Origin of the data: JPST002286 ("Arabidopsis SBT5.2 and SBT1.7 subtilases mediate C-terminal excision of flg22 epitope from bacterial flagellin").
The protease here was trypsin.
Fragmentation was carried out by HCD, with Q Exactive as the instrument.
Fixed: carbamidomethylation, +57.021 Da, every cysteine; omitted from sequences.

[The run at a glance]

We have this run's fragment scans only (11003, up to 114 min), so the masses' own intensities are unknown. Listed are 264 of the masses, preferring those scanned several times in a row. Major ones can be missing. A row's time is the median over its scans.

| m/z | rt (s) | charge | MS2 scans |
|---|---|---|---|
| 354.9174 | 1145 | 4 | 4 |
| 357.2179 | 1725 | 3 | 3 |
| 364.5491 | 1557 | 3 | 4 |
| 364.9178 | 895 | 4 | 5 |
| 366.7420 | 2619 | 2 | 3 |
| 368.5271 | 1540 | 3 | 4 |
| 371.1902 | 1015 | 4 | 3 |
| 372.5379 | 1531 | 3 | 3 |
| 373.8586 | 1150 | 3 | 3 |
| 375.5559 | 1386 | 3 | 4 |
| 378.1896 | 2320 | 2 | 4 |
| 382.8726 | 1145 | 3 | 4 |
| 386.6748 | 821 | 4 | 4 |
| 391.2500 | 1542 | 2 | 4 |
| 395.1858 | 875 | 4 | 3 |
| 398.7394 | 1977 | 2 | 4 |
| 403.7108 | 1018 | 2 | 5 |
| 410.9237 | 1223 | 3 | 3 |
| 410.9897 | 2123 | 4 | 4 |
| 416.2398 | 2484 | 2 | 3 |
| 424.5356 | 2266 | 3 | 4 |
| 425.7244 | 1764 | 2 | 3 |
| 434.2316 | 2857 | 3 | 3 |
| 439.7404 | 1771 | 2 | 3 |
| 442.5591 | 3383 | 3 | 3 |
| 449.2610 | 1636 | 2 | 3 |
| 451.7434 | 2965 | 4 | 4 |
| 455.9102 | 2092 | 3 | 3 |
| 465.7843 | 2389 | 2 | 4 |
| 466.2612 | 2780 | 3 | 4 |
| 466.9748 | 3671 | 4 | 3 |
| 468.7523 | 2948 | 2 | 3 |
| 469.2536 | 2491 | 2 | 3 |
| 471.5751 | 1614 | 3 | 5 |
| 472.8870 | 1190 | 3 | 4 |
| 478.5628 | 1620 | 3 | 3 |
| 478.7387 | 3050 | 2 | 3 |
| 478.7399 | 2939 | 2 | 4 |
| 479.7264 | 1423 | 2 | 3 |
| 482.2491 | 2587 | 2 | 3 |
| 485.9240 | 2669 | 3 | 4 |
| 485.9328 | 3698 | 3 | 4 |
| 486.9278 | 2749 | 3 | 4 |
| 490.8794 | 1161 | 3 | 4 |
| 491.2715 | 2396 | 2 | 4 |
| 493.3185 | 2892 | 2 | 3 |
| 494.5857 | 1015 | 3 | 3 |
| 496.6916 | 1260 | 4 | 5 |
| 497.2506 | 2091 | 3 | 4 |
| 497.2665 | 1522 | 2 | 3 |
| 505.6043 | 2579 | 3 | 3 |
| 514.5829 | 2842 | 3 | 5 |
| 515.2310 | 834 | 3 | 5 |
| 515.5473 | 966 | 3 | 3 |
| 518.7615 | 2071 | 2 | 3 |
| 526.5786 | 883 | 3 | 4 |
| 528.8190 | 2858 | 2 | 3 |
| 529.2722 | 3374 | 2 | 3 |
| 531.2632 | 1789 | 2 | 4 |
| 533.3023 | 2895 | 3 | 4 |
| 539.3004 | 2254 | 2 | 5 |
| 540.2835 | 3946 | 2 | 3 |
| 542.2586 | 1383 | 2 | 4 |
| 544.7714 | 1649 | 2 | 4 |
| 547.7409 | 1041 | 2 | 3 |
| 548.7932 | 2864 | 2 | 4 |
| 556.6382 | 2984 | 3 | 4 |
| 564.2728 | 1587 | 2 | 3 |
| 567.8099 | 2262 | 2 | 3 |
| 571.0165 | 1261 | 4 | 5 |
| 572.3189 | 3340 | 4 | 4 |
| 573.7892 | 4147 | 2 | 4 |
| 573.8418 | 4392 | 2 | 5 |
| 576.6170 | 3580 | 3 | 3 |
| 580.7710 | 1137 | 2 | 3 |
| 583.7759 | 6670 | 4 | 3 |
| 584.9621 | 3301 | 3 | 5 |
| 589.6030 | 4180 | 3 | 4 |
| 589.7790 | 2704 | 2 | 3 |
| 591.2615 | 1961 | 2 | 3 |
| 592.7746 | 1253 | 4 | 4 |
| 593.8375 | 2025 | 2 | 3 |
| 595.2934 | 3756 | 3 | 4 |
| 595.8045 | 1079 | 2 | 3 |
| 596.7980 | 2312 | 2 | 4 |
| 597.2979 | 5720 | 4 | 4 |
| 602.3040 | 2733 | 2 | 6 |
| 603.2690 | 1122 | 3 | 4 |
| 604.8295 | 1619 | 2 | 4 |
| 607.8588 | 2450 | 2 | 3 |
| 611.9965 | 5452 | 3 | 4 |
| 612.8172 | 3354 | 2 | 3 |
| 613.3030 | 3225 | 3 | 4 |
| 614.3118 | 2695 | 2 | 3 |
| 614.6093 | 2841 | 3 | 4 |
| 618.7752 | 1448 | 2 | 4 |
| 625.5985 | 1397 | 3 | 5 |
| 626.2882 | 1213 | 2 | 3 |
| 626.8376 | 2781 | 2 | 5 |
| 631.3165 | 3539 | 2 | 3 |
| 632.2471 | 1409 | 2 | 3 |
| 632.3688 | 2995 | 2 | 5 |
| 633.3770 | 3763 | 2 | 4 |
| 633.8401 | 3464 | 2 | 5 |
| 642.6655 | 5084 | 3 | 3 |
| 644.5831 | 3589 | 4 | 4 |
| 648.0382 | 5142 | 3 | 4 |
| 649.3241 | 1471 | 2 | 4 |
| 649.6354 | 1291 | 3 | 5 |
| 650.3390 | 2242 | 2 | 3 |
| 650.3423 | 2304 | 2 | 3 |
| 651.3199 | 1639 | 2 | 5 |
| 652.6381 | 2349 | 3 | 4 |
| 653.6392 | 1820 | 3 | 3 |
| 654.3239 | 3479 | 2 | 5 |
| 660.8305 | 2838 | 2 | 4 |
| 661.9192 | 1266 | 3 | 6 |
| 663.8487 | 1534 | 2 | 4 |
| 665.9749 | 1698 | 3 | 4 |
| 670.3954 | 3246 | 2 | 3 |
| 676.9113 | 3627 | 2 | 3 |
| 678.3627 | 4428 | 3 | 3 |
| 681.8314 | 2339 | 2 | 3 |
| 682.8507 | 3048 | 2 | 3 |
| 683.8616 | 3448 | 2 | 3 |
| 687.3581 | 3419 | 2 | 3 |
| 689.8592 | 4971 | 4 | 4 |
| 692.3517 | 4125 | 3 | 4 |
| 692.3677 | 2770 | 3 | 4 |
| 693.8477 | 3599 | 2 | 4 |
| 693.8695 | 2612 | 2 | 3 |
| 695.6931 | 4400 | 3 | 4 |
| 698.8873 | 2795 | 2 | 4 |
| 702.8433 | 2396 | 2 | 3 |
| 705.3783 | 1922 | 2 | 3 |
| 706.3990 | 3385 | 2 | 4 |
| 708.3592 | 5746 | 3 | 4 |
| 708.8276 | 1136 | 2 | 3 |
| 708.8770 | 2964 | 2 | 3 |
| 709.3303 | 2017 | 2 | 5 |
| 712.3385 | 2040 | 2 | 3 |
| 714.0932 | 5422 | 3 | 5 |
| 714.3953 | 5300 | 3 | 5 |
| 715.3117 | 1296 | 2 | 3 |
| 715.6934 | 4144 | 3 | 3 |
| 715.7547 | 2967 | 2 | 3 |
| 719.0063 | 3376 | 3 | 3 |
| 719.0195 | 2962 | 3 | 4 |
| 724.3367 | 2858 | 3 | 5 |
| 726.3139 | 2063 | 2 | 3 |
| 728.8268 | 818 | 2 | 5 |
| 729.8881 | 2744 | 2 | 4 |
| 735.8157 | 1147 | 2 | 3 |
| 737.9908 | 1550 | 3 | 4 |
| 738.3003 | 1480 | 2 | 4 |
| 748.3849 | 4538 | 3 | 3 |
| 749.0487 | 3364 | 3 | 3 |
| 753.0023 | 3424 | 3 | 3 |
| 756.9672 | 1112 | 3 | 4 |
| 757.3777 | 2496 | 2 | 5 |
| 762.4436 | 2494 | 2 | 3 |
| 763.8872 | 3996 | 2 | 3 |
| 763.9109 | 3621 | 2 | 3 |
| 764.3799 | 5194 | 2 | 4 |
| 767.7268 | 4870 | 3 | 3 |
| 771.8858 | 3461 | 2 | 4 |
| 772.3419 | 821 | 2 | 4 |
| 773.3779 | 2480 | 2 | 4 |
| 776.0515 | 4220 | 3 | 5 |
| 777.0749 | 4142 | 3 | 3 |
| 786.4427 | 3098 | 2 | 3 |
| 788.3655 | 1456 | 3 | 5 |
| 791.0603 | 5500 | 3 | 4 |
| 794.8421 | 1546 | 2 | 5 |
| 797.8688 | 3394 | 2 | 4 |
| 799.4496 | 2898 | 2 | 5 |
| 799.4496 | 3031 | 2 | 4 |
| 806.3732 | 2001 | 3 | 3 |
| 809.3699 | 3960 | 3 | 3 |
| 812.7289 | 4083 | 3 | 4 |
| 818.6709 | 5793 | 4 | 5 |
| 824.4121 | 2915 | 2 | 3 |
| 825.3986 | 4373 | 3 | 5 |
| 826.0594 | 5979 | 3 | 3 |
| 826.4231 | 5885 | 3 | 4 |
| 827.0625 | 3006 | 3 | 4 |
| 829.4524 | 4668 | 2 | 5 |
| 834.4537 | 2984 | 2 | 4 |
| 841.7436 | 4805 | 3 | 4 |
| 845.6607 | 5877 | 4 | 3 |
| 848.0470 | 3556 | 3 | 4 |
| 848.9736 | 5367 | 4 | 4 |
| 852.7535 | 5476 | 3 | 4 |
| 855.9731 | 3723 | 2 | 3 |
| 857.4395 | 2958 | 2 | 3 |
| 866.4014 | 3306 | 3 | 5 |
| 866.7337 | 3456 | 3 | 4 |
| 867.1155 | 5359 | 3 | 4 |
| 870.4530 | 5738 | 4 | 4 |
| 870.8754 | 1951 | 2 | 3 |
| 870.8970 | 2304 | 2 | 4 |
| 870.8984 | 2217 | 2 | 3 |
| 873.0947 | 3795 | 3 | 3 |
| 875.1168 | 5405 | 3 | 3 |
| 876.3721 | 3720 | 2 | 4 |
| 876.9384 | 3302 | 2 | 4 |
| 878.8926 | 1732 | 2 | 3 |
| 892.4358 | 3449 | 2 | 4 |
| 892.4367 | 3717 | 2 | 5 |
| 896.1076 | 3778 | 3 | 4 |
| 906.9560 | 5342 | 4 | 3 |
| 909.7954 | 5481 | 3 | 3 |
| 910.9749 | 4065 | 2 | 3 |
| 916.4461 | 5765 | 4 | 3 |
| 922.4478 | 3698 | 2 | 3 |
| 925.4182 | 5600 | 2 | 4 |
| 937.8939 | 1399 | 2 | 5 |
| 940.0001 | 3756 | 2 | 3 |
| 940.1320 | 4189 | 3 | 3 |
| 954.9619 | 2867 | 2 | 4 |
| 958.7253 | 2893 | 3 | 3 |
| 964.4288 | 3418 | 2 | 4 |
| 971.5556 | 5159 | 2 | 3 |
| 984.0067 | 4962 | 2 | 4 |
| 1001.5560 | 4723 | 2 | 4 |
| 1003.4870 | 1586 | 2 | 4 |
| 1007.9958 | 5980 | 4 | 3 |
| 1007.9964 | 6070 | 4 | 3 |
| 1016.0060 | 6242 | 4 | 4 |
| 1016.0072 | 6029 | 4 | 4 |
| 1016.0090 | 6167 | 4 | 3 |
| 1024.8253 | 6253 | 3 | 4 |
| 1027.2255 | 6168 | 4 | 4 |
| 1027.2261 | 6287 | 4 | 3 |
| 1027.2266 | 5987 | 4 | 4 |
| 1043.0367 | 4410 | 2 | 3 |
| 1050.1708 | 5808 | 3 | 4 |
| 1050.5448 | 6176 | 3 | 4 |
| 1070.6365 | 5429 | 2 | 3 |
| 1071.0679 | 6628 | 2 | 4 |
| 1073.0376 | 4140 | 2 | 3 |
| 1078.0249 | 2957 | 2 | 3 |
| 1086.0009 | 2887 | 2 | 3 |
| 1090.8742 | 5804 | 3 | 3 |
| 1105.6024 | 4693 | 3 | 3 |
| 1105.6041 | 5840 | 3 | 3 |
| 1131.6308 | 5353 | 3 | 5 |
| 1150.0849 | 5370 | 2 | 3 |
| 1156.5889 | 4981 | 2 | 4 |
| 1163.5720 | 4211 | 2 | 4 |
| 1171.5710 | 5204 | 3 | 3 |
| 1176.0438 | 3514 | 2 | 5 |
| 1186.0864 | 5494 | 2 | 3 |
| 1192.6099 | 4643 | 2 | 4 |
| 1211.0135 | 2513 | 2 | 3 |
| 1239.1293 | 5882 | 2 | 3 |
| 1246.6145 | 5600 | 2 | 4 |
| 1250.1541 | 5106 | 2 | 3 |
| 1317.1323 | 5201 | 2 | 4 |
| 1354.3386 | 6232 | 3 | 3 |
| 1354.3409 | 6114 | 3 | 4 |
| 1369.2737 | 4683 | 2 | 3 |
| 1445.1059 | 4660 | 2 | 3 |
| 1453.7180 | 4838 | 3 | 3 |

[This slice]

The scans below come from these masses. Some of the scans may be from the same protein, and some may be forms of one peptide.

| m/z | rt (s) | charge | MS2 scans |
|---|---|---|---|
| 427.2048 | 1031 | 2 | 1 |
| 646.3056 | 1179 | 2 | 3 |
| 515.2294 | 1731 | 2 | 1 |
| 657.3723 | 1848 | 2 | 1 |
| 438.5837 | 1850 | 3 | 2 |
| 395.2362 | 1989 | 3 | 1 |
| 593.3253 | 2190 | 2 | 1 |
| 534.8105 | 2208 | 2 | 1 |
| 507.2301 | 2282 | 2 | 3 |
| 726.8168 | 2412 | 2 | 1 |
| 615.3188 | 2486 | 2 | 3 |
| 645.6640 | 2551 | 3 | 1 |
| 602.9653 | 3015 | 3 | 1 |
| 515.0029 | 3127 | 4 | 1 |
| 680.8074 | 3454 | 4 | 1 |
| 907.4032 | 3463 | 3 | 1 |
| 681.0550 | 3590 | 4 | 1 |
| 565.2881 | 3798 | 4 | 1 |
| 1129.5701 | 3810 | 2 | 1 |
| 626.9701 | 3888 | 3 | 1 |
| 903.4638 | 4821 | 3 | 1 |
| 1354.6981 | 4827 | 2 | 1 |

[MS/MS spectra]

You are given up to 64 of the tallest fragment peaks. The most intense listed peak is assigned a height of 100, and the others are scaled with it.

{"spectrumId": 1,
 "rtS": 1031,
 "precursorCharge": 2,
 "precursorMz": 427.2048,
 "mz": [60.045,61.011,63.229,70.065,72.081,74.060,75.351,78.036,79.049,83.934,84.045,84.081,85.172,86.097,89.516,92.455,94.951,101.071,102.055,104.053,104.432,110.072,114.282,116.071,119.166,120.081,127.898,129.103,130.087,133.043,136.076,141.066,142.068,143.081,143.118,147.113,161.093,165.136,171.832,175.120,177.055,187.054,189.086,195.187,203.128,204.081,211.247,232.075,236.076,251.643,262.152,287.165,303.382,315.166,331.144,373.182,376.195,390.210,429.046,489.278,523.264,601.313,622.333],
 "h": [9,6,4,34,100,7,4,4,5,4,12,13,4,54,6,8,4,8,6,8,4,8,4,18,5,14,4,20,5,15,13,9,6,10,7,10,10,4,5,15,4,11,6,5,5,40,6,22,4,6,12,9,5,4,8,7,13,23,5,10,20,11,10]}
Assigned peaks: [(175.120, "y1 +R"), (376.195, "y3 +SN"), (523.264, "y4 +F"), (622.333, "y5 +V"), (232.075, "b2 +CA"), (331.144, "b3 +V"), (133.043, "a1"), (204.081, "a2"), (60.045, "Imm-S"), (72.081, "Imm-V"), (120.081, "Imm-F")]
Peptide: CAVFSNR (prob. 0.95)
Source protein: Peroxidase 59 (PER59, Q39034, Arabidopsis thaliana)

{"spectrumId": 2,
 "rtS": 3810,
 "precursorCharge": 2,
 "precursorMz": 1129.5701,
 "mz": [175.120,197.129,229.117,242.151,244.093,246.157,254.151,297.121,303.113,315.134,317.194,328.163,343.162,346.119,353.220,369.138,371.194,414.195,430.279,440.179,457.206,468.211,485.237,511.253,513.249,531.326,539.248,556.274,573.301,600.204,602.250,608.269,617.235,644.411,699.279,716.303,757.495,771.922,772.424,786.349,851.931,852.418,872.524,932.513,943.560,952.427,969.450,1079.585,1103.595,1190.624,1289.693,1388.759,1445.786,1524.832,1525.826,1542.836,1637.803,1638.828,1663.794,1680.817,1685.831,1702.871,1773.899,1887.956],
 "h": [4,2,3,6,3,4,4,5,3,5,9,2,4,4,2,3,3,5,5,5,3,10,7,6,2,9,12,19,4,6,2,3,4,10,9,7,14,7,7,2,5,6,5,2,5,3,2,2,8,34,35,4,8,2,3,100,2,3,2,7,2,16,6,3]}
Assigned peaks: [(175.120, "y1 +R"), (246.157, "y2 +A"), (317.194, "y3 +A"), (430.279, "y4 +L"), (531.326, "y5 +T"), (644.411, "y6 +L"), (757.495, "y7 +I"), (872.524, "y8 +D"), (943.560, "y9 +A"), (1103.595, "y10 +C"), (1190.624, "y11 +S"), (1289.693, "y12 +V"), (1388.759, "y13 +V"), (1445.786, "y14 +G"), (1542.836, "y15 +P"), (771.922, "y15(2+)"), (1702.871, "y16 +C"), (851.931, "y16(2+)"), (1773.899, "y17 +A"), (1887.956, "y18 +N"), (242.151, "b3 +AAV"), (371.194, "b4 +E"), (485.237, "b5 +N"), (556.274, "b6 +A"), (716.303, "b7 +C"), (969.450, "b10 +PGV"), (1524.832, "y15-H2O"), (1685.831, "y16-NH3"), (468.211, "b5-NH3"), (539.248, "b6-NH3"), (699.279, "b7-NH3"), (952.427, "b10-NH3"), (229.117, "internal VE"), (244.093, "internal EN"), (254.151, "internal PGV"), (343.162, "internal VEN"), (346.119, "internal NAC"), (353.220, "internal PGVV"), (772.424, "y15(2+) isotope"), (1525.826, "y15-H2O isotope")]
Peptide: AAVENACPGVVSCADILTLAAR (prob. 0.99)
Source protein: Peroxidase 59 (PER59, Q39034, Arabidopsis thaliana)

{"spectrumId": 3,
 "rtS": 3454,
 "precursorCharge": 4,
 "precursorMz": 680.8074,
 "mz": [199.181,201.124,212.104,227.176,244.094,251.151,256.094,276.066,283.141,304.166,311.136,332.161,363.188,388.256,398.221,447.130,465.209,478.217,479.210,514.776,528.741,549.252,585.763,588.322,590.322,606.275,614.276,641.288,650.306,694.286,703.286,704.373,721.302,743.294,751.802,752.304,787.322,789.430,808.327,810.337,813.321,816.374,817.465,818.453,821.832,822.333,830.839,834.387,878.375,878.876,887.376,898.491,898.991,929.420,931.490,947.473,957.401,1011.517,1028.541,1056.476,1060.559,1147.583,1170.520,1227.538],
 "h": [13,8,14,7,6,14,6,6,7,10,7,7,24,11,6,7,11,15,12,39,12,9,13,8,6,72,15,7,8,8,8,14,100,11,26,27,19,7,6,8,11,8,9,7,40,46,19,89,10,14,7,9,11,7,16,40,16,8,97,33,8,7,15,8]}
Assigned peaks: [(363.188, "y3 +SEK"), (478.217, "y4 +D"), (549.252, "y5 +A"), (606.275, "y6 +G"), (721.302, "y7 +D"), (834.387, "y8 +L"), (947.473, "y9 +L"), (1060.559, "y10 +L"), (1147.583, "y11 +S"), (251.151, "b2 +LH"), (398.221, "b3 +F"), (650.306, "b5 +HD"), (810.337, "b6 +C"), (957.401, "b7 +F"), (479.210, "b7(2+)"), (1056.476, "b8 +V"), (528.741, "b8(2+)"), (1170.520, "b9 +N"), (585.763, "b9(2+)"), (1227.538, "b10 +G"), (614.276, "b10(2+)"), (694.286, "b11(2+) +C"), (751.802, "b12(2+) +D"), (787.322, "b13(2+) +A"), (830.839, "b14(2+) +S"), (887.376, "b15(2+) +L"), (703.286, "y7-H2O"), (816.374, "y8-H2O"), (743.294, "b12-NH3(2+)"), (821.832, "b14-H2O(2+)"), (878.375, "b15-H2O(2+)"), (199.181, "internal LL-CO"), (201.124, "internal SL"), (227.176, "internal LL"), (244.094, "internal DGA"), (276.066, "internal DC"), (447.130, "internal NGCD"), (752.304, "b12(2+) isotope"), (822.333, "b14-H2O(2+) isotope"), (878.876, "b15-H2O(2+) isotope")]
Peptide: LHFHDCFVNGCDASLLLDGADSEK (prob. 0.99)
Source protein: Peroxidase 59 (PER59, Q39034, Arabidopsis thaliana)

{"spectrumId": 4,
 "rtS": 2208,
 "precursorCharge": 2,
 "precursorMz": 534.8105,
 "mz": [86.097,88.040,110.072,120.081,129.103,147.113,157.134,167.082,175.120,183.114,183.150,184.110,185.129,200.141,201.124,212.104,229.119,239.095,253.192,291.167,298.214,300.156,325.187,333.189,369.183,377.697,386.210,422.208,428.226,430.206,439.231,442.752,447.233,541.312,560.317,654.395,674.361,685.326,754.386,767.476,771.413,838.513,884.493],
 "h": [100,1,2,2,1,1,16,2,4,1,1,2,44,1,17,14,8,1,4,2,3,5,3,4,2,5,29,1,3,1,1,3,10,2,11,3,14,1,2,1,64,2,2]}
Assigned peaks: [(175.120, "y1 +R"), (333.189, "y3 +SA"), (447.233, "y4 +N"), (560.317, "y5 +I"), (674.361, "y6 +N"), (771.413, "y7 +P"), (386.210, "y7(2+)"), (884.493, "y8 +I"), (442.752, "y8(2+)"), (185.129, "b2 +LA"), (298.214, "b3 +I"), (430.206, "y4-NH3"), (754.386, "y7-NH3"), (377.697, "y7-NH3(2+)"), (157.134, "a2"), (184.110, "internal PN-CO"), (212.104, "internal PN"), (325.187, "internal IPN"), (439.231, "internal PNIN"), (86.097, "Imm-L/I")]
Peptide: LAIPNINSAR (prob. 0.99)
Source protein: Peroxidase 59 (PER59, Q39034, Arabidopsis thaliana)

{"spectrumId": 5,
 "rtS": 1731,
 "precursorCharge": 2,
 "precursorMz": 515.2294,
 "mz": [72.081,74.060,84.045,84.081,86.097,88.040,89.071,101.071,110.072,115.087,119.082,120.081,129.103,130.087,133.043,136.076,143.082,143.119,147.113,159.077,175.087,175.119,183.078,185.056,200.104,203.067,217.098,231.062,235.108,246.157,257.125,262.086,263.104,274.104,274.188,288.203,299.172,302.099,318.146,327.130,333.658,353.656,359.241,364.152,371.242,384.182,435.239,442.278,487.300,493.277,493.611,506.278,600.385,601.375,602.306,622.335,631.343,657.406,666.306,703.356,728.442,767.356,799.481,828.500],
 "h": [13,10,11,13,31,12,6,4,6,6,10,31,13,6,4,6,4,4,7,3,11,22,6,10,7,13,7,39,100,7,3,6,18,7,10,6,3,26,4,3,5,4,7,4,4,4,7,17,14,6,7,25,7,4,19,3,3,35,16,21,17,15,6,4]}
Assigned peaks: [(175.119, "y1 +R"), (288.203, "y2 +I"), (435.239, "y3 +M[Oxidation]"), (506.278, "y4 +A"), (666.306, "y5 +C"), (333.658, "y5(2+)"), (767.356, "y6 +T"), (384.182, "y6(2+)"), (263.104, "b2 +DF"), (364.152, "b3 +T"), (371.242, "y3-CH4SO"), (442.278, "y4-CH4SO"), (602.306, "y5-CH4SO"), (703.356, "y6-CH4SO"), (88.040, "a1"), (235.108, "a2"), (74.060, "Imm-T"), (86.097, "Imm-L/I"), (120.081, "Imm-F"), (133.043, "Imm-C(cam)")]
Peptide: DFTCAM[Oxidation]IR (prob. 0.99)
Source protein: Peroxidase 59 (PER59, Q39034, Arabidopsis thaliana)

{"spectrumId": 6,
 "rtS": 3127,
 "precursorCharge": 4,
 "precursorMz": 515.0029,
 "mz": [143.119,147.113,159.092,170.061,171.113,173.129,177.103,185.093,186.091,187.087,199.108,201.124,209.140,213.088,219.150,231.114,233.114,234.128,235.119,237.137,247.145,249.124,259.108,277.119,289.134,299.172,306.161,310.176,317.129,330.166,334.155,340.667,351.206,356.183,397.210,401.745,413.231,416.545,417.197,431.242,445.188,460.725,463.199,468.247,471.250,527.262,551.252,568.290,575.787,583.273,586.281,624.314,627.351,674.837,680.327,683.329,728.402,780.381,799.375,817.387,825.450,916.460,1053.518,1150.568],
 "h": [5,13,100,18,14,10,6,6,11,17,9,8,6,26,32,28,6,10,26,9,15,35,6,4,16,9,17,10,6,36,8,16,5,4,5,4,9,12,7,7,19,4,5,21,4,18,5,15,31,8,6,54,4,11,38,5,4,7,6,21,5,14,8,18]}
Assigned peaks: [(147.113, "y1 +K"), (310.176, "y2 +Y"), (397.210, "y3 +S"), (199.108, "y3(2+)"), (468.247, "y4 +A"), (583.273, "y5 +D"), (680.327, "y6 +P"), (340.667, "y6(2+)"), (817.387, "y7 +H"), (916.460, "y8 +V"), (1053.518, "y9 +H"), (527.262, "y9(2+)"), (1150.568, "y10 +P"), (575.787, "y10(2+)"), (624.314, "y11(2+) +P"), (416.545, "y11(3+)"), (674.837, "y12(2+) +T"), (277.119, "b2 +EF"), (463.199, "b3 +W"), (799.375, "y7-H2O"), (259.108, "b2-H2O"), (445.188, "b3-H2O"), (249.124, "a2"), (173.129, "internal VT-CO"), (185.093, "internal PD-CO"), (201.124, "internal VT"), (209.140, "internal HV-CO"), (213.088, "internal PD"), (219.150, "internal FV-CO"), (235.119, "internal PH"), (237.137, "internal HV"), (247.145, "internal FV"), (306.161, "internal FW-CO"), (334.155, "internal FW"), (431.242, "internal PPHV"), (471.250, "internal PHVH"), (683.329, "internal PHVHPD"), (159.092, "Imm-W")]
Peptide: EFWFVTPPHVHPDASYK (prob. 0.99)
Source protein: Bifunctional purple acid phosphatase 26 (PAP26, Q949Y3, Arabidopsis thaliana)

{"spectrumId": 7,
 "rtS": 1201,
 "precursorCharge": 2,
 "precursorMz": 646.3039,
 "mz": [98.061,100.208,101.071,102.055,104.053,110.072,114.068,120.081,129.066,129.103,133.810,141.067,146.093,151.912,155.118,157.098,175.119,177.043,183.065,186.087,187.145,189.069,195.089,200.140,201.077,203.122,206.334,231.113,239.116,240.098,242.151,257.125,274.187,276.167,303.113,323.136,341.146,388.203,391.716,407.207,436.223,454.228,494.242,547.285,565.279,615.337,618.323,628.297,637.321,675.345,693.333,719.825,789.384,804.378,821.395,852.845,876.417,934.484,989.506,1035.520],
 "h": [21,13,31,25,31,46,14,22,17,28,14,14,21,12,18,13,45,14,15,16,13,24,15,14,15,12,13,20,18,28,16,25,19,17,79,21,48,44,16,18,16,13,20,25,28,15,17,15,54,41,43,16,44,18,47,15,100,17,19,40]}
Assigned peaks: [(175.119, "y1 +R"), (274.187, "y2 +V"), (547.285, "y5 +SGE"), (618.323, "y6 +A"), (675.345, "y7 +G"), (789.384, "y8 +N"), (876.417, "y9 +S"), (989.506, "y10 +I"), (189.069, "b2 +MG"), (303.113, "b3 +N"), (102.055, "Imm-E"), (104.053, "Imm-M")]
Peptide: MGNISNGASGEVR (prob. 0.99)
Source protein: Peroxidase 59 (PER59, Q39034, Arabidopsis thaliana)

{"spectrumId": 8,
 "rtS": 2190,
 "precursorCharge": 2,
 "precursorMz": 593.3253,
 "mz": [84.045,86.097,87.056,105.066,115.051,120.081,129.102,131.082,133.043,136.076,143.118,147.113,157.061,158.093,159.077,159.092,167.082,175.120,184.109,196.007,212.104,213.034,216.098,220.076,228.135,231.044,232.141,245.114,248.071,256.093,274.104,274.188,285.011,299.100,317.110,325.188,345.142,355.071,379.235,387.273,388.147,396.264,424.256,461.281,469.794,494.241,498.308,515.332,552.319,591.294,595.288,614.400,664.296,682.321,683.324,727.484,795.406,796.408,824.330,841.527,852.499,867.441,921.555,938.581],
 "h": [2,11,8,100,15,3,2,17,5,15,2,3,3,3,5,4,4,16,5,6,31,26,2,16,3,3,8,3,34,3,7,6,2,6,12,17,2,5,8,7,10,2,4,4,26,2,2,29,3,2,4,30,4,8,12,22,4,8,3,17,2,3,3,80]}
Assigned peaks: [(175.120, "y1 +R"), (274.188, "y2 +V"), (387.273, "y3 +I"), (515.332, "y4 +Q"), (614.400, "y5 +V"), (727.484, "y6 +L"), (841.527, "y7 +N"), (938.581, "y8 +P"), (469.794, "y8(2+)"), (248.071, "b2 +SC"), (158.093, "y1-NH3"), (498.308, "y4-NH3"), (921.555, "y8-NH3"), (461.281, "y8-NH3(2+)"), (220.076, "a2"), (184.109, "internal PN-CO"), (212.104, "internal PN"), (228.135, "internal NL"), (325.188, "internal PNL"), (424.256, "internal PNLV"), (552.319, "internal PNLVQ"), (84.045, "Imm-Q-NH3"), (86.097, "Imm-L/I"), (87.056, "Imm-N"), (133.043, "Imm-C(cam)")]
Peptide: SCPNLVQIVR (prob. 0.99)
Source protein: Peroxidase 59 (PER59, Q39034, Arabidopsis thaliana)

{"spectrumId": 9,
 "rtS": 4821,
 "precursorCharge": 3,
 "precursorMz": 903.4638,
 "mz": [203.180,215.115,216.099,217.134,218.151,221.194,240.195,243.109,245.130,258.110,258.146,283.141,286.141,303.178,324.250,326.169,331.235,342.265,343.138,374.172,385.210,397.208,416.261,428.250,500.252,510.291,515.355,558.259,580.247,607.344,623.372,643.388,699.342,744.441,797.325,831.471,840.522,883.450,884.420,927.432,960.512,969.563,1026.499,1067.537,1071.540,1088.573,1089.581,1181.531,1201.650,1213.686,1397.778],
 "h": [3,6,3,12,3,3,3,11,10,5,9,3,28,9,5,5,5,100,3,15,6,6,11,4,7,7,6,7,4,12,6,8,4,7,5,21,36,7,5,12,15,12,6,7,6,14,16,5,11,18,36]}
Assigned peaks: [(218.151, "y2 +AK"), (331.235, "y3 +I"), (515.355, "y5 +AI"), (840.522, "y8 +PLD"), (969.563, "y9 +E"), (1213.686, "y11 +PF"), (607.344, "y11(2+)"), (1397.778, "y13 +PS"), (286.141, "b3 +DGL"), (385.210, "b4 +V"), (1181.531, "b12-NH3"), (258.146, "a3"), (326.169, "internal PLD"), (374.172, "internal PFE"), (397.208, "internal PLDA"), (510.291, "internal PLDAI"), (558.259, "internal PSPFE"), (699.342, "internal PFEPLD")]
Peptide: DGLVANQNSANNLPSPFEPLDAIIAK (prob. 0.90)
Source protein: Peroxidase 59 (PER59, Q39034, Arabidopsis thaliana)

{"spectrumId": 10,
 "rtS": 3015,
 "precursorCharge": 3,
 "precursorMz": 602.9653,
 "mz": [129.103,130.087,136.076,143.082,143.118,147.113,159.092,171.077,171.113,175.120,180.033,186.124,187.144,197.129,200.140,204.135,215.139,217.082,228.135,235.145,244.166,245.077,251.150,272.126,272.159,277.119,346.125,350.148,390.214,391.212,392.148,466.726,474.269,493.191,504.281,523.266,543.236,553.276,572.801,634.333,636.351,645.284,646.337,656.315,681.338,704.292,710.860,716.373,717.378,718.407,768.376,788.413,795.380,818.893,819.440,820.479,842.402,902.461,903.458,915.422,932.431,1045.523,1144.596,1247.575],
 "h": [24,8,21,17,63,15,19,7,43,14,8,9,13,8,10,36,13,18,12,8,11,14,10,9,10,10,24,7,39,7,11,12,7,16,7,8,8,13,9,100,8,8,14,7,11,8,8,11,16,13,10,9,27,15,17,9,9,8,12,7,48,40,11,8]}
Assigned peaks: [(147.113, "y1 +K"), (204.135, "y2 +G"), (390.214, "y3 +W"), (553.276, "y4 +Y"), (681.338, "y5 +Q"), (795.380, "y6 +N"), (932.431, "y7 +H"), (466.726, "y7(2+)"), (1045.523, "y8 +L"), (523.266, "y8(2+)"), (1144.596, "y9 +V"), (572.801, "y9(2+)"), (646.337, "y10(2+) +F"), (710.860, "y11(2+) +E"), (768.376, "y12(2+) +D"), (818.893, "y13(2+) +T"), (171.113, "b2 +VA"), (272.159, "b3 +T"), (129.103, "y1-H2O"), (130.087, "y1-NH3"), (186.124, "y2-H2O"), (915.422, "y7-NH3"), (645.284, "b6-H2O"), (143.118, "a2"), (244.166, "a3"), (217.082, "internal TD"), (245.077, "internal DE"), (251.150, "internal LH"), (277.119, "internal EF"), (346.125, "internal TDE"), (392.148, "internal DEF"), (493.191, "internal TDEF"), (543.236, "internal HNQY"), (136.076, "Imm-Y"), (159.092, "Imm-W")]
Peptide: VATDEFVLHNQYWGK (prob. 0.99)
Source protein: Bifunctional purple acid phosphatase 26 (PAP26, Q949Y3, Arabidopsis thaliana)

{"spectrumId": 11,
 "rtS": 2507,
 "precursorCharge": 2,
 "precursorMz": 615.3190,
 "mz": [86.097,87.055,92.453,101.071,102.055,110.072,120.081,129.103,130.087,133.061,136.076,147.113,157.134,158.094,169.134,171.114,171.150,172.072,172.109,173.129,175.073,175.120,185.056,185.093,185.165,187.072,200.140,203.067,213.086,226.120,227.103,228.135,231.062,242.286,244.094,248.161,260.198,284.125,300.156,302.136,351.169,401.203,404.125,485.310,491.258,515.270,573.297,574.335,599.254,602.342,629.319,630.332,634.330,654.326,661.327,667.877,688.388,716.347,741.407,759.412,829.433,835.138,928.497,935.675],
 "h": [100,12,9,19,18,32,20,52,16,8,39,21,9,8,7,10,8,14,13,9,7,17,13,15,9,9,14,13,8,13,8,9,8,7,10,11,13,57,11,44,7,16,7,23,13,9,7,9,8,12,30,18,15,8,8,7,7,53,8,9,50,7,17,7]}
Assigned peaks: [(175.120, "y1 +R"), (515.270, "y4 +PGW"), (629.319, "y6 +GG"), (716.347, "y7 +S"), (829.433, "y8 +L"), (928.497, "y9 +V"), (203.067, "b2 +DS"), (302.136, "b3 +V"), (401.203, "b4 +V"), (158.094, "y1-NH3"), (185.056, "b2-H2O"), (284.125, "b3-H2O"), (175.073, "a2"), (86.097, "Imm-L/I")]
Peptide: DSVVLSGGPGWR (prob. 0.99)
Source protein: Peroxidase 59 (PER59, Q39034, Arabidopsis thaliana)

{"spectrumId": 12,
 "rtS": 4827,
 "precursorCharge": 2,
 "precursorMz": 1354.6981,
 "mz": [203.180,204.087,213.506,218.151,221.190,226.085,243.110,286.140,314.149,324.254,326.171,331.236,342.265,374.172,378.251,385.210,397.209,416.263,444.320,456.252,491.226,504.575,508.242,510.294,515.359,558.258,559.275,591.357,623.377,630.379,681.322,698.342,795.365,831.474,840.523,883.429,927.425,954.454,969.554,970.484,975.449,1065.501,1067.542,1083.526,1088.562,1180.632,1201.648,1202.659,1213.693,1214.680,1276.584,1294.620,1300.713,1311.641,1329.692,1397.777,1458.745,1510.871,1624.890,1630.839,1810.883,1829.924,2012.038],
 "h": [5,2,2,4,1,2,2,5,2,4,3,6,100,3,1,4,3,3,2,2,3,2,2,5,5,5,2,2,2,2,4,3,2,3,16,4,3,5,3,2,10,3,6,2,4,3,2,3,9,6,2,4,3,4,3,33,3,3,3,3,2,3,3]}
The same neutral mass as scan 9, in a different charge state and at about the same time. The peaks in common include scan 9's b4, y2, y3, y5, y8, y9, y11 and y13.
Assigned peaks: [(218.151, "y2 +AK"), (331.236, "y3 +I"), (444.320, "y4 +I"), (515.359, "y5 +A"), (630.379, "y6 +D"), (840.523, "y8 +PL"), (969.554, "y9 +E"), (1213.693, "y11 +PF"), (1300.713, "y12 +S"), (1397.777, "y13 +P"), (1510.871, "y14 +L"), (1624.890, "y15 +N"), (286.140, "b3 +DGL"), (385.210, "b4 +V"), (456.252, "b5 +A"), (698.342, "b7 +NQ"), (1311.641, "b13"), (681.322, "b7-NH3"), (795.365, "b8-NH3"), (1294.620, "b13-NH3"), (314.149, "internal ANQ"), (326.171, "internal PLD"), (374.172, "internal PFE"), (397.209, "internal PLDA"), (510.294, "internal PLDAI"), (558.258, "internal PSPFE"), (623.377, "internal PLDAII")]
Peptide: DGLVANQNSANNLPSPFEPLDAIIAK (prob. 0.99)
Source protein: Peroxidase 59 (PER59, Q39034, Arabidopsis thaliana)

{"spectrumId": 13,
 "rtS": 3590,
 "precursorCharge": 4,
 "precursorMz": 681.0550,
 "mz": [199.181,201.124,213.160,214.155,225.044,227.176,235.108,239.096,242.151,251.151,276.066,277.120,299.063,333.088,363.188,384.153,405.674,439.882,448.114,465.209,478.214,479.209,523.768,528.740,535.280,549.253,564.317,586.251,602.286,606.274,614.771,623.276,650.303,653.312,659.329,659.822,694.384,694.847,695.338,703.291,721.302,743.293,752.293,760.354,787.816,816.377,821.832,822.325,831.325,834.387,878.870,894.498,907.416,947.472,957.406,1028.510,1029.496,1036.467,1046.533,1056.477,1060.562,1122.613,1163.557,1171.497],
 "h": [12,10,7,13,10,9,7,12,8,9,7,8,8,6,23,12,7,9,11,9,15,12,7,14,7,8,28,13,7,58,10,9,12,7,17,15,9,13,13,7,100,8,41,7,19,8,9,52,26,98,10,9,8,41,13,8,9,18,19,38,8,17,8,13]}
Against scan 3, this peptide measures about 0.99 Da heavier. The peaks in common include that scan's y3, y4, y5, y6, y7, y8, y9 and y10. Moved by the same mass, divided by the ion's charge: that scan's b9 to 1171.497, b9(2+) to 586.251, b10(2+) to 614.771, b12(2+) to 752.293, b13(2+) to 787.816.
Assigned peaks: [(363.188, "y3 +SEK"), (478.214, "y4 +D"), (549.253, "y5 +A"), (606.274, "y6 +G"), (721.302, "y7 +D"), (834.387, "y8 +L"), (947.472, "y9 +L"), (1060.562, "y10 +L"), (1036.467, "y19(2+)"), (251.151, "b2 +LH"), (535.280, "b4 +FH"), (650.303, "b5 +D"), (405.674, "b6(2+) +C"), (957.406, "b7 +F"), (479.209, "b7(2+)"), (1056.477, "b8 +V"), (528.740, "b8(2+)"), (1171.497, "b9 +N[Deamidated]"), (586.251, "b9(2+)"), (614.771, "b10(2+) +G"), (752.293, "b12(2+) +CD"), (787.816, "b13(2+) +A"), (831.325, "b14(2+) +S"), (703.291, "y7-H2O"), (816.377, "y8-H2O"), (743.293, "b12-H2O(2+)"), (822.325, "b14-H2O(2+)"), (878.870, "b15-H2O(2+)"), (199.181, "internal LL-CO"), (201.124, "internal SL"), (227.176, "internal LL"), (276.066, "internal DC"), (333.088, "internal N[Deamidated]GC"), (448.114, "internal N[Deamidated]GCD")]
Peptide: LHFHDCFVN[Deamidated]GCDASLLLDGADSEK (prob. 0.99)
Source protein: Peroxidase 59 (PER59, Q39034, Arabidopsis thaliana)

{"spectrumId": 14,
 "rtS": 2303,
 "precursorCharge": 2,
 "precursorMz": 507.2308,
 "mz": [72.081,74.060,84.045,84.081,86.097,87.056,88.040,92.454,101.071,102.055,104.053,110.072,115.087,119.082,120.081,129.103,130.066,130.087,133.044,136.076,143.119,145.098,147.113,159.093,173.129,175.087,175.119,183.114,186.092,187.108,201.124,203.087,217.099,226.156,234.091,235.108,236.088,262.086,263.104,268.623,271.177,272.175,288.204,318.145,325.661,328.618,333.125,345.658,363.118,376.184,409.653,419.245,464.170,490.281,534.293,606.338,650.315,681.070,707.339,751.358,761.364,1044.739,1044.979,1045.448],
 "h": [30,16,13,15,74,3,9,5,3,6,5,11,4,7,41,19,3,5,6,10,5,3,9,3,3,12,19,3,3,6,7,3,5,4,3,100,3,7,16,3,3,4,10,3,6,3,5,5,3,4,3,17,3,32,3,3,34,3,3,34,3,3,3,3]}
Relative to scan 5, this peptide measures about 16.00 Da lighter. Shared peaks include scan 5's b2, y1 and y2. Moved by the same mass, divided by the ion's charge: scan 5's y3 to 419.245, y4 to 490.281, y5 to 650.315, y5(2+) to 325.661, y6 to 751.358.
Assigned peaks: [(175.119, "y1 +R"), (288.204, "y2 +I"), (419.245, "y3 +M"), (490.281, "y4 +A"), (650.315, "y5 +C"), (325.661, "y5(2+)"), (751.358, "y6 +T"), (376.184, "y6(2+)"), (263.104, "b2 +DF"), (271.177, "y2-NH3"), (88.040, "a1"), (235.108, "a2"), (203.087, "internal AM"), (234.091, "internal TC-CO"), (262.086, "internal TC"), (333.125, "internal TCA"), (363.118, "internal CAM"), (74.060, "Imm-T"), (86.097, "Imm-L/I"), (104.053, "Imm-M"), (120.081, "Imm-F"), (133.044, "Imm-C(cam)")]
Peptide: DFTCAMIR (prob. 0.99)
Source protein: Peroxidase 59 (PER59, Q39034, Arabidopsis thaliana)

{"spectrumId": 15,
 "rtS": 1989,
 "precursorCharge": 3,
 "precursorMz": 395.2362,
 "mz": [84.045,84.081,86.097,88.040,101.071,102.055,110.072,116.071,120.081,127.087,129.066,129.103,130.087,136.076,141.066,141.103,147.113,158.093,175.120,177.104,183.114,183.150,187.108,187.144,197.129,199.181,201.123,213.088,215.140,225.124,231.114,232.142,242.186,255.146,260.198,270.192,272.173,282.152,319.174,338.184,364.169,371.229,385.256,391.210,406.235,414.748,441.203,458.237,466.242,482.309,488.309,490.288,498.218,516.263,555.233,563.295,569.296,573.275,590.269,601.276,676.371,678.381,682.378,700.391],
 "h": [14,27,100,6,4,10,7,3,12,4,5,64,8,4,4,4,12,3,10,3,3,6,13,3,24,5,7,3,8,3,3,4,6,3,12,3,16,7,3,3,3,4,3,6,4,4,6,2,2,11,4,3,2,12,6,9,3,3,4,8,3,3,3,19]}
Assigned peaks: [(147.113, "y1 +K"), (260.198, "y2 +I"), (488.309, "y4 +VE"), (700.391, "y6 +PD"), (414.748, "y7(2+) +K"), (129.103, "y1-H2O"), (130.087, "y1-NH3"), (242.186, "y2-H2O"), (371.229, "y3-H2O"), (682.378, "y6-H2O"), (406.235, "y7-NH3(2+)"), (225.124, "b2-H2O"), (678.381, "b6-H2O"), (102.055, "a1"), (215.140, "a2"), (441.203, "internal PDVE"), (84.045, "Imm-E-H2O"), (84.081, "Imm-K-NH3"), (86.097, "Imm-L/I"), (88.040, "Imm-D")]
Peptide: ELIKPDVEIK (prob. 0.99)
Source protein: UDP-glucuronic acid decarboxylase 6 (UXS6, Q9ZV36, Arabidopsis thaliana)

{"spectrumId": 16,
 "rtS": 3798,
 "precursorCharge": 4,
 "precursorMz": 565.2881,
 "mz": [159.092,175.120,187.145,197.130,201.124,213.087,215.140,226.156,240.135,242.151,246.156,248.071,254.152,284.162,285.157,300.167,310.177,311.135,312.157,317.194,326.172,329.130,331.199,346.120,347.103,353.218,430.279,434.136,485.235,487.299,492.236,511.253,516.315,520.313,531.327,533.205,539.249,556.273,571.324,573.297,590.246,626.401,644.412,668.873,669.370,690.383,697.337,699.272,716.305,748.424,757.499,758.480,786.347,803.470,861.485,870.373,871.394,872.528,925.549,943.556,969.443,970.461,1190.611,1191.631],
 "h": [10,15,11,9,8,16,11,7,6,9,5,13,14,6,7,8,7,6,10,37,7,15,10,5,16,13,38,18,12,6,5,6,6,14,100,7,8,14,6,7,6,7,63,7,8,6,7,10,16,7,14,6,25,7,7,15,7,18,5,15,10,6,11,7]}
The same neutral mass as scan 2, in a different charge state and at about the same time. The peaks in common include scan 2's y3, y4, y5, y6, y7, y8, y9 and y11.
Assigned peaks: [(175.120, "y1 +R"), (246.156, "y2 +A"), (317.194, "y3 +A"), (430.279, "y4 +L"), (531.327, "y5 +T"), (644.412, "y6 +L"), (757.499, "y7 +I"), (872.528, "y8 +D"), (943.556, "y9 +A"), (1190.611, "y11 +SC"), (242.151, "b3 +AAV"), (485.235, "b5 +EN"), (556.273, "b6 +A"), (716.305, "b7 +C"), (870.373, "b9 +PG"), (969.443, "b10 +V"), (300.167, "y3-NH3"), (626.401, "y6-H2O"), (925.549, "y9-H2O"), (539.249, "b6-NH3"), (699.272, "b7-NH3"), (187.145, "internal LT-CO"), (197.130, "internal LT-H2O"), (215.140, "internal LT"), (248.071, "internal SC"), (254.152, "internal PGV"), (329.130, "internal ACP"), (346.120, "internal NAC"), (347.103, "internal CAD"), (353.218, "internal PGVV"), (434.136, "internal SCAD")]
Peptide: AAVENACPGVVSCADILTLAAR (prob. 0.99)
Source protein: Peroxidase 59 (PER59, Q39034, Arabidopsis thaliana)

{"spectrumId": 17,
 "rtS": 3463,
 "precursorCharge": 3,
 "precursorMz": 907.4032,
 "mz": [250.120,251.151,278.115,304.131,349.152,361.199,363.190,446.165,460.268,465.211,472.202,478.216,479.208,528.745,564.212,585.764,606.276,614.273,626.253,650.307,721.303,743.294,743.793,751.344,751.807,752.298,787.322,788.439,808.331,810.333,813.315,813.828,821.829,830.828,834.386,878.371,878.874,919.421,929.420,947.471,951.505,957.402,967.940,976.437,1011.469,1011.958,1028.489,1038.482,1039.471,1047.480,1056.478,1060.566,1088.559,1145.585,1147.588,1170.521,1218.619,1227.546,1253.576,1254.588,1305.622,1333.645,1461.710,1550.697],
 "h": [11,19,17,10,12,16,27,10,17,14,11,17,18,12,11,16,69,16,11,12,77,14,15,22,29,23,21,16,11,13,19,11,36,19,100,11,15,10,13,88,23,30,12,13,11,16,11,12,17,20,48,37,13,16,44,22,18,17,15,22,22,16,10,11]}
Same neutral mass as scan 3, at another charge and at about the same time. The peaks in common include scan 3's y3, y4, y6, y7, y8, y9, y10 and y11.
Assigned peaks: [(363.190, "y3 +SEK"), (478.216, "y4 +D"), (606.276, "y6 +GA"), (721.303, "y7 +D"), (834.386, "y8 +L"), (947.471, "y9 +L"), (1060.566, "y10 +L"), (1147.588, "y11 +S"), (1218.619, "y12 +A"), (1333.645, "y13 +D"), (1550.697, "y15 +GC"), (251.151, "b2 +LH"), (650.307, "b5 +FHD"), (810.333, "b6 +C"), (957.402, "b7 +F"), (479.208, "b7(2+)"), (1056.478, "b8 +V"), (528.745, "b8(2+)"), (1170.521, "b9 +N"), (585.764, "b9(2+)"), (1227.546, "b10 +G"), (614.273, "b10(2+)"), (751.807, "b12(2+) +CD"), (787.322, "b13(2+) +A"), (830.828, "b14(2+) +S"), (743.294, "b12-NH3(2+)"), (821.829, "b14-H2O(2+)"), (878.371, "b15-H2O(2+)"), (878.874, "b15-NH3(2+)"), (743.793, "b12-NH3(2+) isotope")]
Peptide: LHFHDCFVNGCDASLLLDGADSEK (prob. 0.99)
Source protein: Peroxidase 59 (PER59, Q39034, Arabidopsis thaliana)

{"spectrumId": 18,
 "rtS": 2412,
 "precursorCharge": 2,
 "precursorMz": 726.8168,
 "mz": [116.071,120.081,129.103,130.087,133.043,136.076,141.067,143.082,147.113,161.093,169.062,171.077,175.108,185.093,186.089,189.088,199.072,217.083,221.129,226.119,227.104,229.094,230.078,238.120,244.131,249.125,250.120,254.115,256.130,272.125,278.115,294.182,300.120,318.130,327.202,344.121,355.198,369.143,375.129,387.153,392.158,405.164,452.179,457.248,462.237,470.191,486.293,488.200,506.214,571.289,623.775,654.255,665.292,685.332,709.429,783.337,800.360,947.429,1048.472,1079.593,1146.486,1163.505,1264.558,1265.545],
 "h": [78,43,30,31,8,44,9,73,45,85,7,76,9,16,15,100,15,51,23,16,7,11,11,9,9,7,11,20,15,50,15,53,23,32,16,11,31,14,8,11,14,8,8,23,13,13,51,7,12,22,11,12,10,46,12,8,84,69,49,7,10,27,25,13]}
Assigned peaks: [(147.113, "y1 +K"), (294.182, "y2 +F"), (457.248, "y3 +Y"), (571.289, "y4 +N"), (685.332, "y5 +N"), (800.360, "y6 +D"), (947.429, "y7 +F"), (1048.472, "y8 +T"), (1163.505, "y9 +D"), (1264.558, "y10 +T"), (189.088, "b2 +ST"), (405.164, "b4 +TD"), (506.214, "b5 +T"), (129.103, "y1-H2O"), (130.087, "y1-NH3"), (783.337, "y6-NH3"), (1146.486, "y9-NH3"), (623.775, "y10-H2O(2+)"), (171.077, "b2-H2O"), (272.125, "b3-H2O"), (387.153, "b4-H2O"), (488.200, "b5-H2O"), (161.093, "a2"), (199.072, "internal TD-H2O"), (217.083, "internal TD"), (221.129, "internal TF-CO"), (229.094, "internal NN"), (230.078, "internal DN"), (249.125, "internal TF"), (250.120, "internal NY-CO"), (278.115, "internal NY"), (300.120, "internal TTD-H2O"), (318.130, "internal TTD"), (344.121, "internal DNN"), (392.158, "internal NNY"), (120.081, "Imm-F"), (136.076, "Imm-Y")]
Peptide: STTDTFDNNYFK (prob. 0.99)
Source protein: Peroxidase 59 (PER59, Q39034, Arabidopsis thaliana)

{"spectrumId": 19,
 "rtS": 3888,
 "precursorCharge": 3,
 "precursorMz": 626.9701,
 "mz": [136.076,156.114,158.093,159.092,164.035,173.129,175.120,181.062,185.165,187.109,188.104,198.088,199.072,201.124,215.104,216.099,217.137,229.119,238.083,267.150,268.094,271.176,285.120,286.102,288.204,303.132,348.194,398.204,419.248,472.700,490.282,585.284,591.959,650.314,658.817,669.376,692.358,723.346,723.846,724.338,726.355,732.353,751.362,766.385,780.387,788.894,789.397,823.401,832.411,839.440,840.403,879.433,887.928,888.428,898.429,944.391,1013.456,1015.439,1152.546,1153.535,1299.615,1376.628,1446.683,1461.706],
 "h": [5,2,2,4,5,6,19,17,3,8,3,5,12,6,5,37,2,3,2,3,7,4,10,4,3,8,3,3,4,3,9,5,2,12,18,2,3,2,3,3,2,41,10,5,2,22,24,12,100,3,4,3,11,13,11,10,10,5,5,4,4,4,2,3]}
Relative to scan 14, the neutral mass is about 865.44 Da heavier. The peaks in common include scan 14's y1, y2, y3, y4, y5 and y6.
Assigned peaks: [(175.120, "y1 +R"), (288.204, "y2 +I"), (419.248, "y3 +M"), (490.282, "y4 +A"), (650.314, "y5 +C"), (751.362, "y6 +T"), (898.429, "y7 +F"), (1013.456, "y8 +D"), (585.284, "y9(2+) +R"), (658.817, "y10(2+) +F"), (732.353, "y11(2+) +F"), (788.894, "y12(2+) +L"), (832.411, "y13(2+) +S"), (216.099, "b2 +SQ"), (303.132, "b3 +S"), (158.093, "y1-NH3"), (271.176, "y2-NH3"), (1446.683, "y11-NH3"), (723.346, "y11-H2O(2+)"), (723.846, "y11-NH3(2+)"), (780.387, "y12-NH3(2+)"), (823.401, "y13-H2O(2+)"), (887.928, "y14-NH3(2+)"), (198.088, "b2-H2O"), (199.072, "b2-NH3"), (285.120, "b3-H2O"), (286.102, "b3-NH3"), (398.204, "b4-H2O"), (188.104, "a2"), (173.129, "internal SL-CO"), (201.124, "internal SL"), (348.194, "internal SLF"), (789.397, "y12(2+) isotope"), (888.428, "y14-NH3(2+) isotope")]
Peptide: SQSLFFRDFTCAMIR (prob. 0.99)
Source protein: Peroxidase 59 (PER59, Q39034, Arabidopsis thaliana)

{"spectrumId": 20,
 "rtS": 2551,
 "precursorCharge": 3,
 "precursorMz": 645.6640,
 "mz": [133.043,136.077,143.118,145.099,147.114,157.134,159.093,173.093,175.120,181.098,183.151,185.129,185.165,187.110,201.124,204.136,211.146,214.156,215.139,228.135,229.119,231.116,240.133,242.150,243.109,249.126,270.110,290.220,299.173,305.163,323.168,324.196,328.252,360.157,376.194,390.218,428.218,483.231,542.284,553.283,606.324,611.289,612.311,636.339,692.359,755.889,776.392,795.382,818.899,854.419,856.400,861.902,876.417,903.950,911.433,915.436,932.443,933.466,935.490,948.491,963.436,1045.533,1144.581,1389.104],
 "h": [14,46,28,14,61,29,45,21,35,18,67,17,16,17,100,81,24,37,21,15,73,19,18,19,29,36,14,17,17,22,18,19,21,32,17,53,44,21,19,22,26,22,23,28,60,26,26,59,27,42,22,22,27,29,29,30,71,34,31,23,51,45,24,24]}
Relative to scan 10, the neutral mass is about 128.10 Da heavier. The peaks in common include that scan's y2, y3, y4, y6, y7, y8, y9 and y13(2+).
Assigned peaks: [(147.114, "y1 +K"), (204.136, "y2 +G"), (390.218, "y3 +W"), (553.283, "y4 +Y"), (795.382, "y6 +NQ"), (932.443, "y7 +H"), (1045.533, "y8 +L"), (1144.581, "y9 +V"), (818.899, "y13(2+)"), (854.419, "y14(2+) +A"), (903.950, "y15(2+) +V"), (187.110, "y2-NH3"), (211.146, "b2-NH3"), (136.077, "Imm-Y"), (159.093, "Imm-W")]
Peptide: KVATDEFVLHNQYWGK (prob. 0.99)
Source protein: Bifunctional purple acid phosphatase 26 (PAP26, Q949Y3, Arabidopsis thaliana)

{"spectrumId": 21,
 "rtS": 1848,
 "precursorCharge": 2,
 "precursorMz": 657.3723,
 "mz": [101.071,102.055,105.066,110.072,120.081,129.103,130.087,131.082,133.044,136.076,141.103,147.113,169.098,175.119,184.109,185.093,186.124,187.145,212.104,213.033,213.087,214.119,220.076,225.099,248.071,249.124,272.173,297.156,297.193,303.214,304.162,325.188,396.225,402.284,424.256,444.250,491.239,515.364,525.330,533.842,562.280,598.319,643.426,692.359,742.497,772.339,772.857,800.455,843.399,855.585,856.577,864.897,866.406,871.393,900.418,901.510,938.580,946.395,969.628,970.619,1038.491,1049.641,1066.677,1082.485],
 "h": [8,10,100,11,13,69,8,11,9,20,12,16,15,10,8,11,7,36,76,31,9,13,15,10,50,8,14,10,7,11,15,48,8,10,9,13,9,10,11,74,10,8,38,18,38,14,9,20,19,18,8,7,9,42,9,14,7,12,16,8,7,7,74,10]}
Against scan 8, this peptide measures about 128.09 Da heavier. Shared peaks include that scan's b2. Shifted by that mass: that scan's y1 to 303.214 (y2 here), y2 to 402.284 (y3 here), y3 to 515.364 (y4 here), y4 to 643.426 (y5 here), y5 to 742.497 (y6 here).
Assigned peaks: [(147.113, "y1 +K"), (303.214, "y2 +R"), (402.284, "y3 +V"), (515.364, "y4 +I"), (643.426, "y5 +Q"), (742.497, "y6 +V"), (855.585, "y7 +L"), (969.628, "y8 +N"), (1066.677, "y9 +P"), (533.842, "y9(2+)"), (248.071, "b2 +SC"), (129.103, "y1-H2O"), (130.087, "y1-NH3"), (1049.641, "y9-NH3"), (525.330, "y9-NH3(2+)"), (220.076, "a2"), (325.188, "internal PNL"), (424.256, "internal PNLV"), (101.071, "Imm-Q"), (133.044, "Imm-C(cam)")]
Peptide: SCPNLVQIVRK (prob. 0.99)
Source protein: Peroxidase 59 (PER59, Q39034, Arabidopsis thaliana)

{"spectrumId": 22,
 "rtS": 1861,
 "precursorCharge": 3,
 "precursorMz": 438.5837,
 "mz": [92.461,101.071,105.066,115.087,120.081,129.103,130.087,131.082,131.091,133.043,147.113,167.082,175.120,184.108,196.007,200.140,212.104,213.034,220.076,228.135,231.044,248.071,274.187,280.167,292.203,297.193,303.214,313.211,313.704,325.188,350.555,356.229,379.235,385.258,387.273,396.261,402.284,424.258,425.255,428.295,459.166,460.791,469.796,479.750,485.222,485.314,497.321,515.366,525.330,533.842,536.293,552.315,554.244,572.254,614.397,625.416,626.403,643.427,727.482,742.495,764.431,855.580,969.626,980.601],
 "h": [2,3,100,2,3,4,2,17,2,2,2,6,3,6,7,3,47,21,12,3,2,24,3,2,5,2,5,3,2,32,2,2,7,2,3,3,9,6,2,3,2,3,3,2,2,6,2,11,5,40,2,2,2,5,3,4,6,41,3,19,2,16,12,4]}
Same neutral mass as scan 21, at another charge and at about the same time. The peaks in common include scan 21's y2, y3, y4, y5, y6, y7, y8 and y9(2+).
Assigned peaks: [(147.113, "y1 +K"), (303.214, "y2 +R"), (402.284, "y3 +V"), (515.366, "y4 +I"), (643.427, "y5 +Q"), (742.495, "y6 +V"), (855.580, "y7 +L"), (428.295, "y7(2+)"), (969.626, "y8 +N"), (485.314, "y8(2+)"), (533.842, "y9(2+) +P"), (356.229, "y9(3+)"), (248.071, "b2 +SC"), (459.166, "b4 +PN"), (572.254, "b5 +L"), (129.103, "y1-H2O"), (130.087, "y1-NH3"), (385.258, "y3-NH3"), (626.403, "y5-NH3"), (313.704, "y5-NH3(2+)"), (525.330, "y9-NH3(2+)"), (554.244, "b5-H2O"), (220.076, "a2"), (184.108, "internal PN-CO"), (200.140, "internal NL-CO"), (212.104, "internal PN"), (228.135, "internal NL"), (325.188, "internal PNL"), (424.258, "internal PNLV"), (485.222, "internal CPNL"), (497.321, "internal QIVR"), (552.315, "internal PNLVQ"), (101.071, "Imm-Q"), (133.043, "Imm-C(cam)")]
Peptide: SCPNLVQIVRK (prob. 0.99)
Source protein: Peroxidase 59 (PER59, Q39034, Arabidopsis thaliana)

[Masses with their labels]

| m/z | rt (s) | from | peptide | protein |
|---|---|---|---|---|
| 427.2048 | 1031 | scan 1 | CAVFSNR | PER59 |
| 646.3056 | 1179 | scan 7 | MGNISNGASGEVR | PER59 |
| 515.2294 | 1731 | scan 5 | DFTCAM[Oxidation]IR | PER59 |
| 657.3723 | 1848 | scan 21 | SCPNLVQIVRK | PER59 |
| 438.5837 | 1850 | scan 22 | SCPNLVQIVRK | PER59 |
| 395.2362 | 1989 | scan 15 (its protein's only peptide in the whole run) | ELIKPDVEIK | UXS6 (rests on one peptide) |
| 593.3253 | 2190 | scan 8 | SCPNLVQIVR | PER59 |
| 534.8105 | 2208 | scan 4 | LAIPNINSAR | PER59 |
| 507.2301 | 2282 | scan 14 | DFTCAMIR | PER59 |
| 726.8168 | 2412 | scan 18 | STTDTFDNNYFK | PER59 |
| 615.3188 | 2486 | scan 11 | DSVVLSGGPGWR | PER59 |
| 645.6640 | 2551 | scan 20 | KVATDEFVLHNQYWGK | PAP26 |
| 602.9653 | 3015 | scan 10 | VATDEFVLHNQYWGK | PAP26 |
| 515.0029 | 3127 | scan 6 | EFWFVTPPHVHPDASYK | PAP26 |
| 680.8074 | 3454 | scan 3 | LHFHDCFVNGCDASLLLDGADSEK | PER59 |
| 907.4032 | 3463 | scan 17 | LHFHDCFVNGCDASLLLDGADSEK | PER59 |
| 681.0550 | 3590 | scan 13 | LHFHDCFVN[Deamidated]GCDASLLLDGADSEK | PER59 |
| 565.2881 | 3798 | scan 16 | AAVENACPGVVSCADILTLAAR | PER59 |
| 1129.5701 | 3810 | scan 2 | AAVENACPGVVSCADILTLAAR | PER59 |
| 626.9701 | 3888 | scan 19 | SQSLFFRDFTCAMIR | PER59 |
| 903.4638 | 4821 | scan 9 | DGLVANQNSANNLPSPFEPLDAIIAK | PER59 |
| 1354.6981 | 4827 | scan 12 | DGLVANQNSANNLPSPFEPLDAIIAK | PER59 |

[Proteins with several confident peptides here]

- Scans 1, 2, 3, 4, 5, 7, 8, 9, 11, 12, 13, 14, 16, 17, 18, 19, 21 and 22: 12 peptides of Peroxidase 59 (PER59, Q39034, Arabidopsis thaliana). These scans cover residues 38-48, 67-100, 110-143, 150-175, 200-206, 247-258 and 293-320 of its 328 residues.
- Scans 6, 10 and 20: 3 peptides of Bifunctional purple acid phosphatase 26 (PAP26, Q949Y3, Arabidopsis thaliana). These scans cover residues 140-156 and 438-453 of its 475 residues.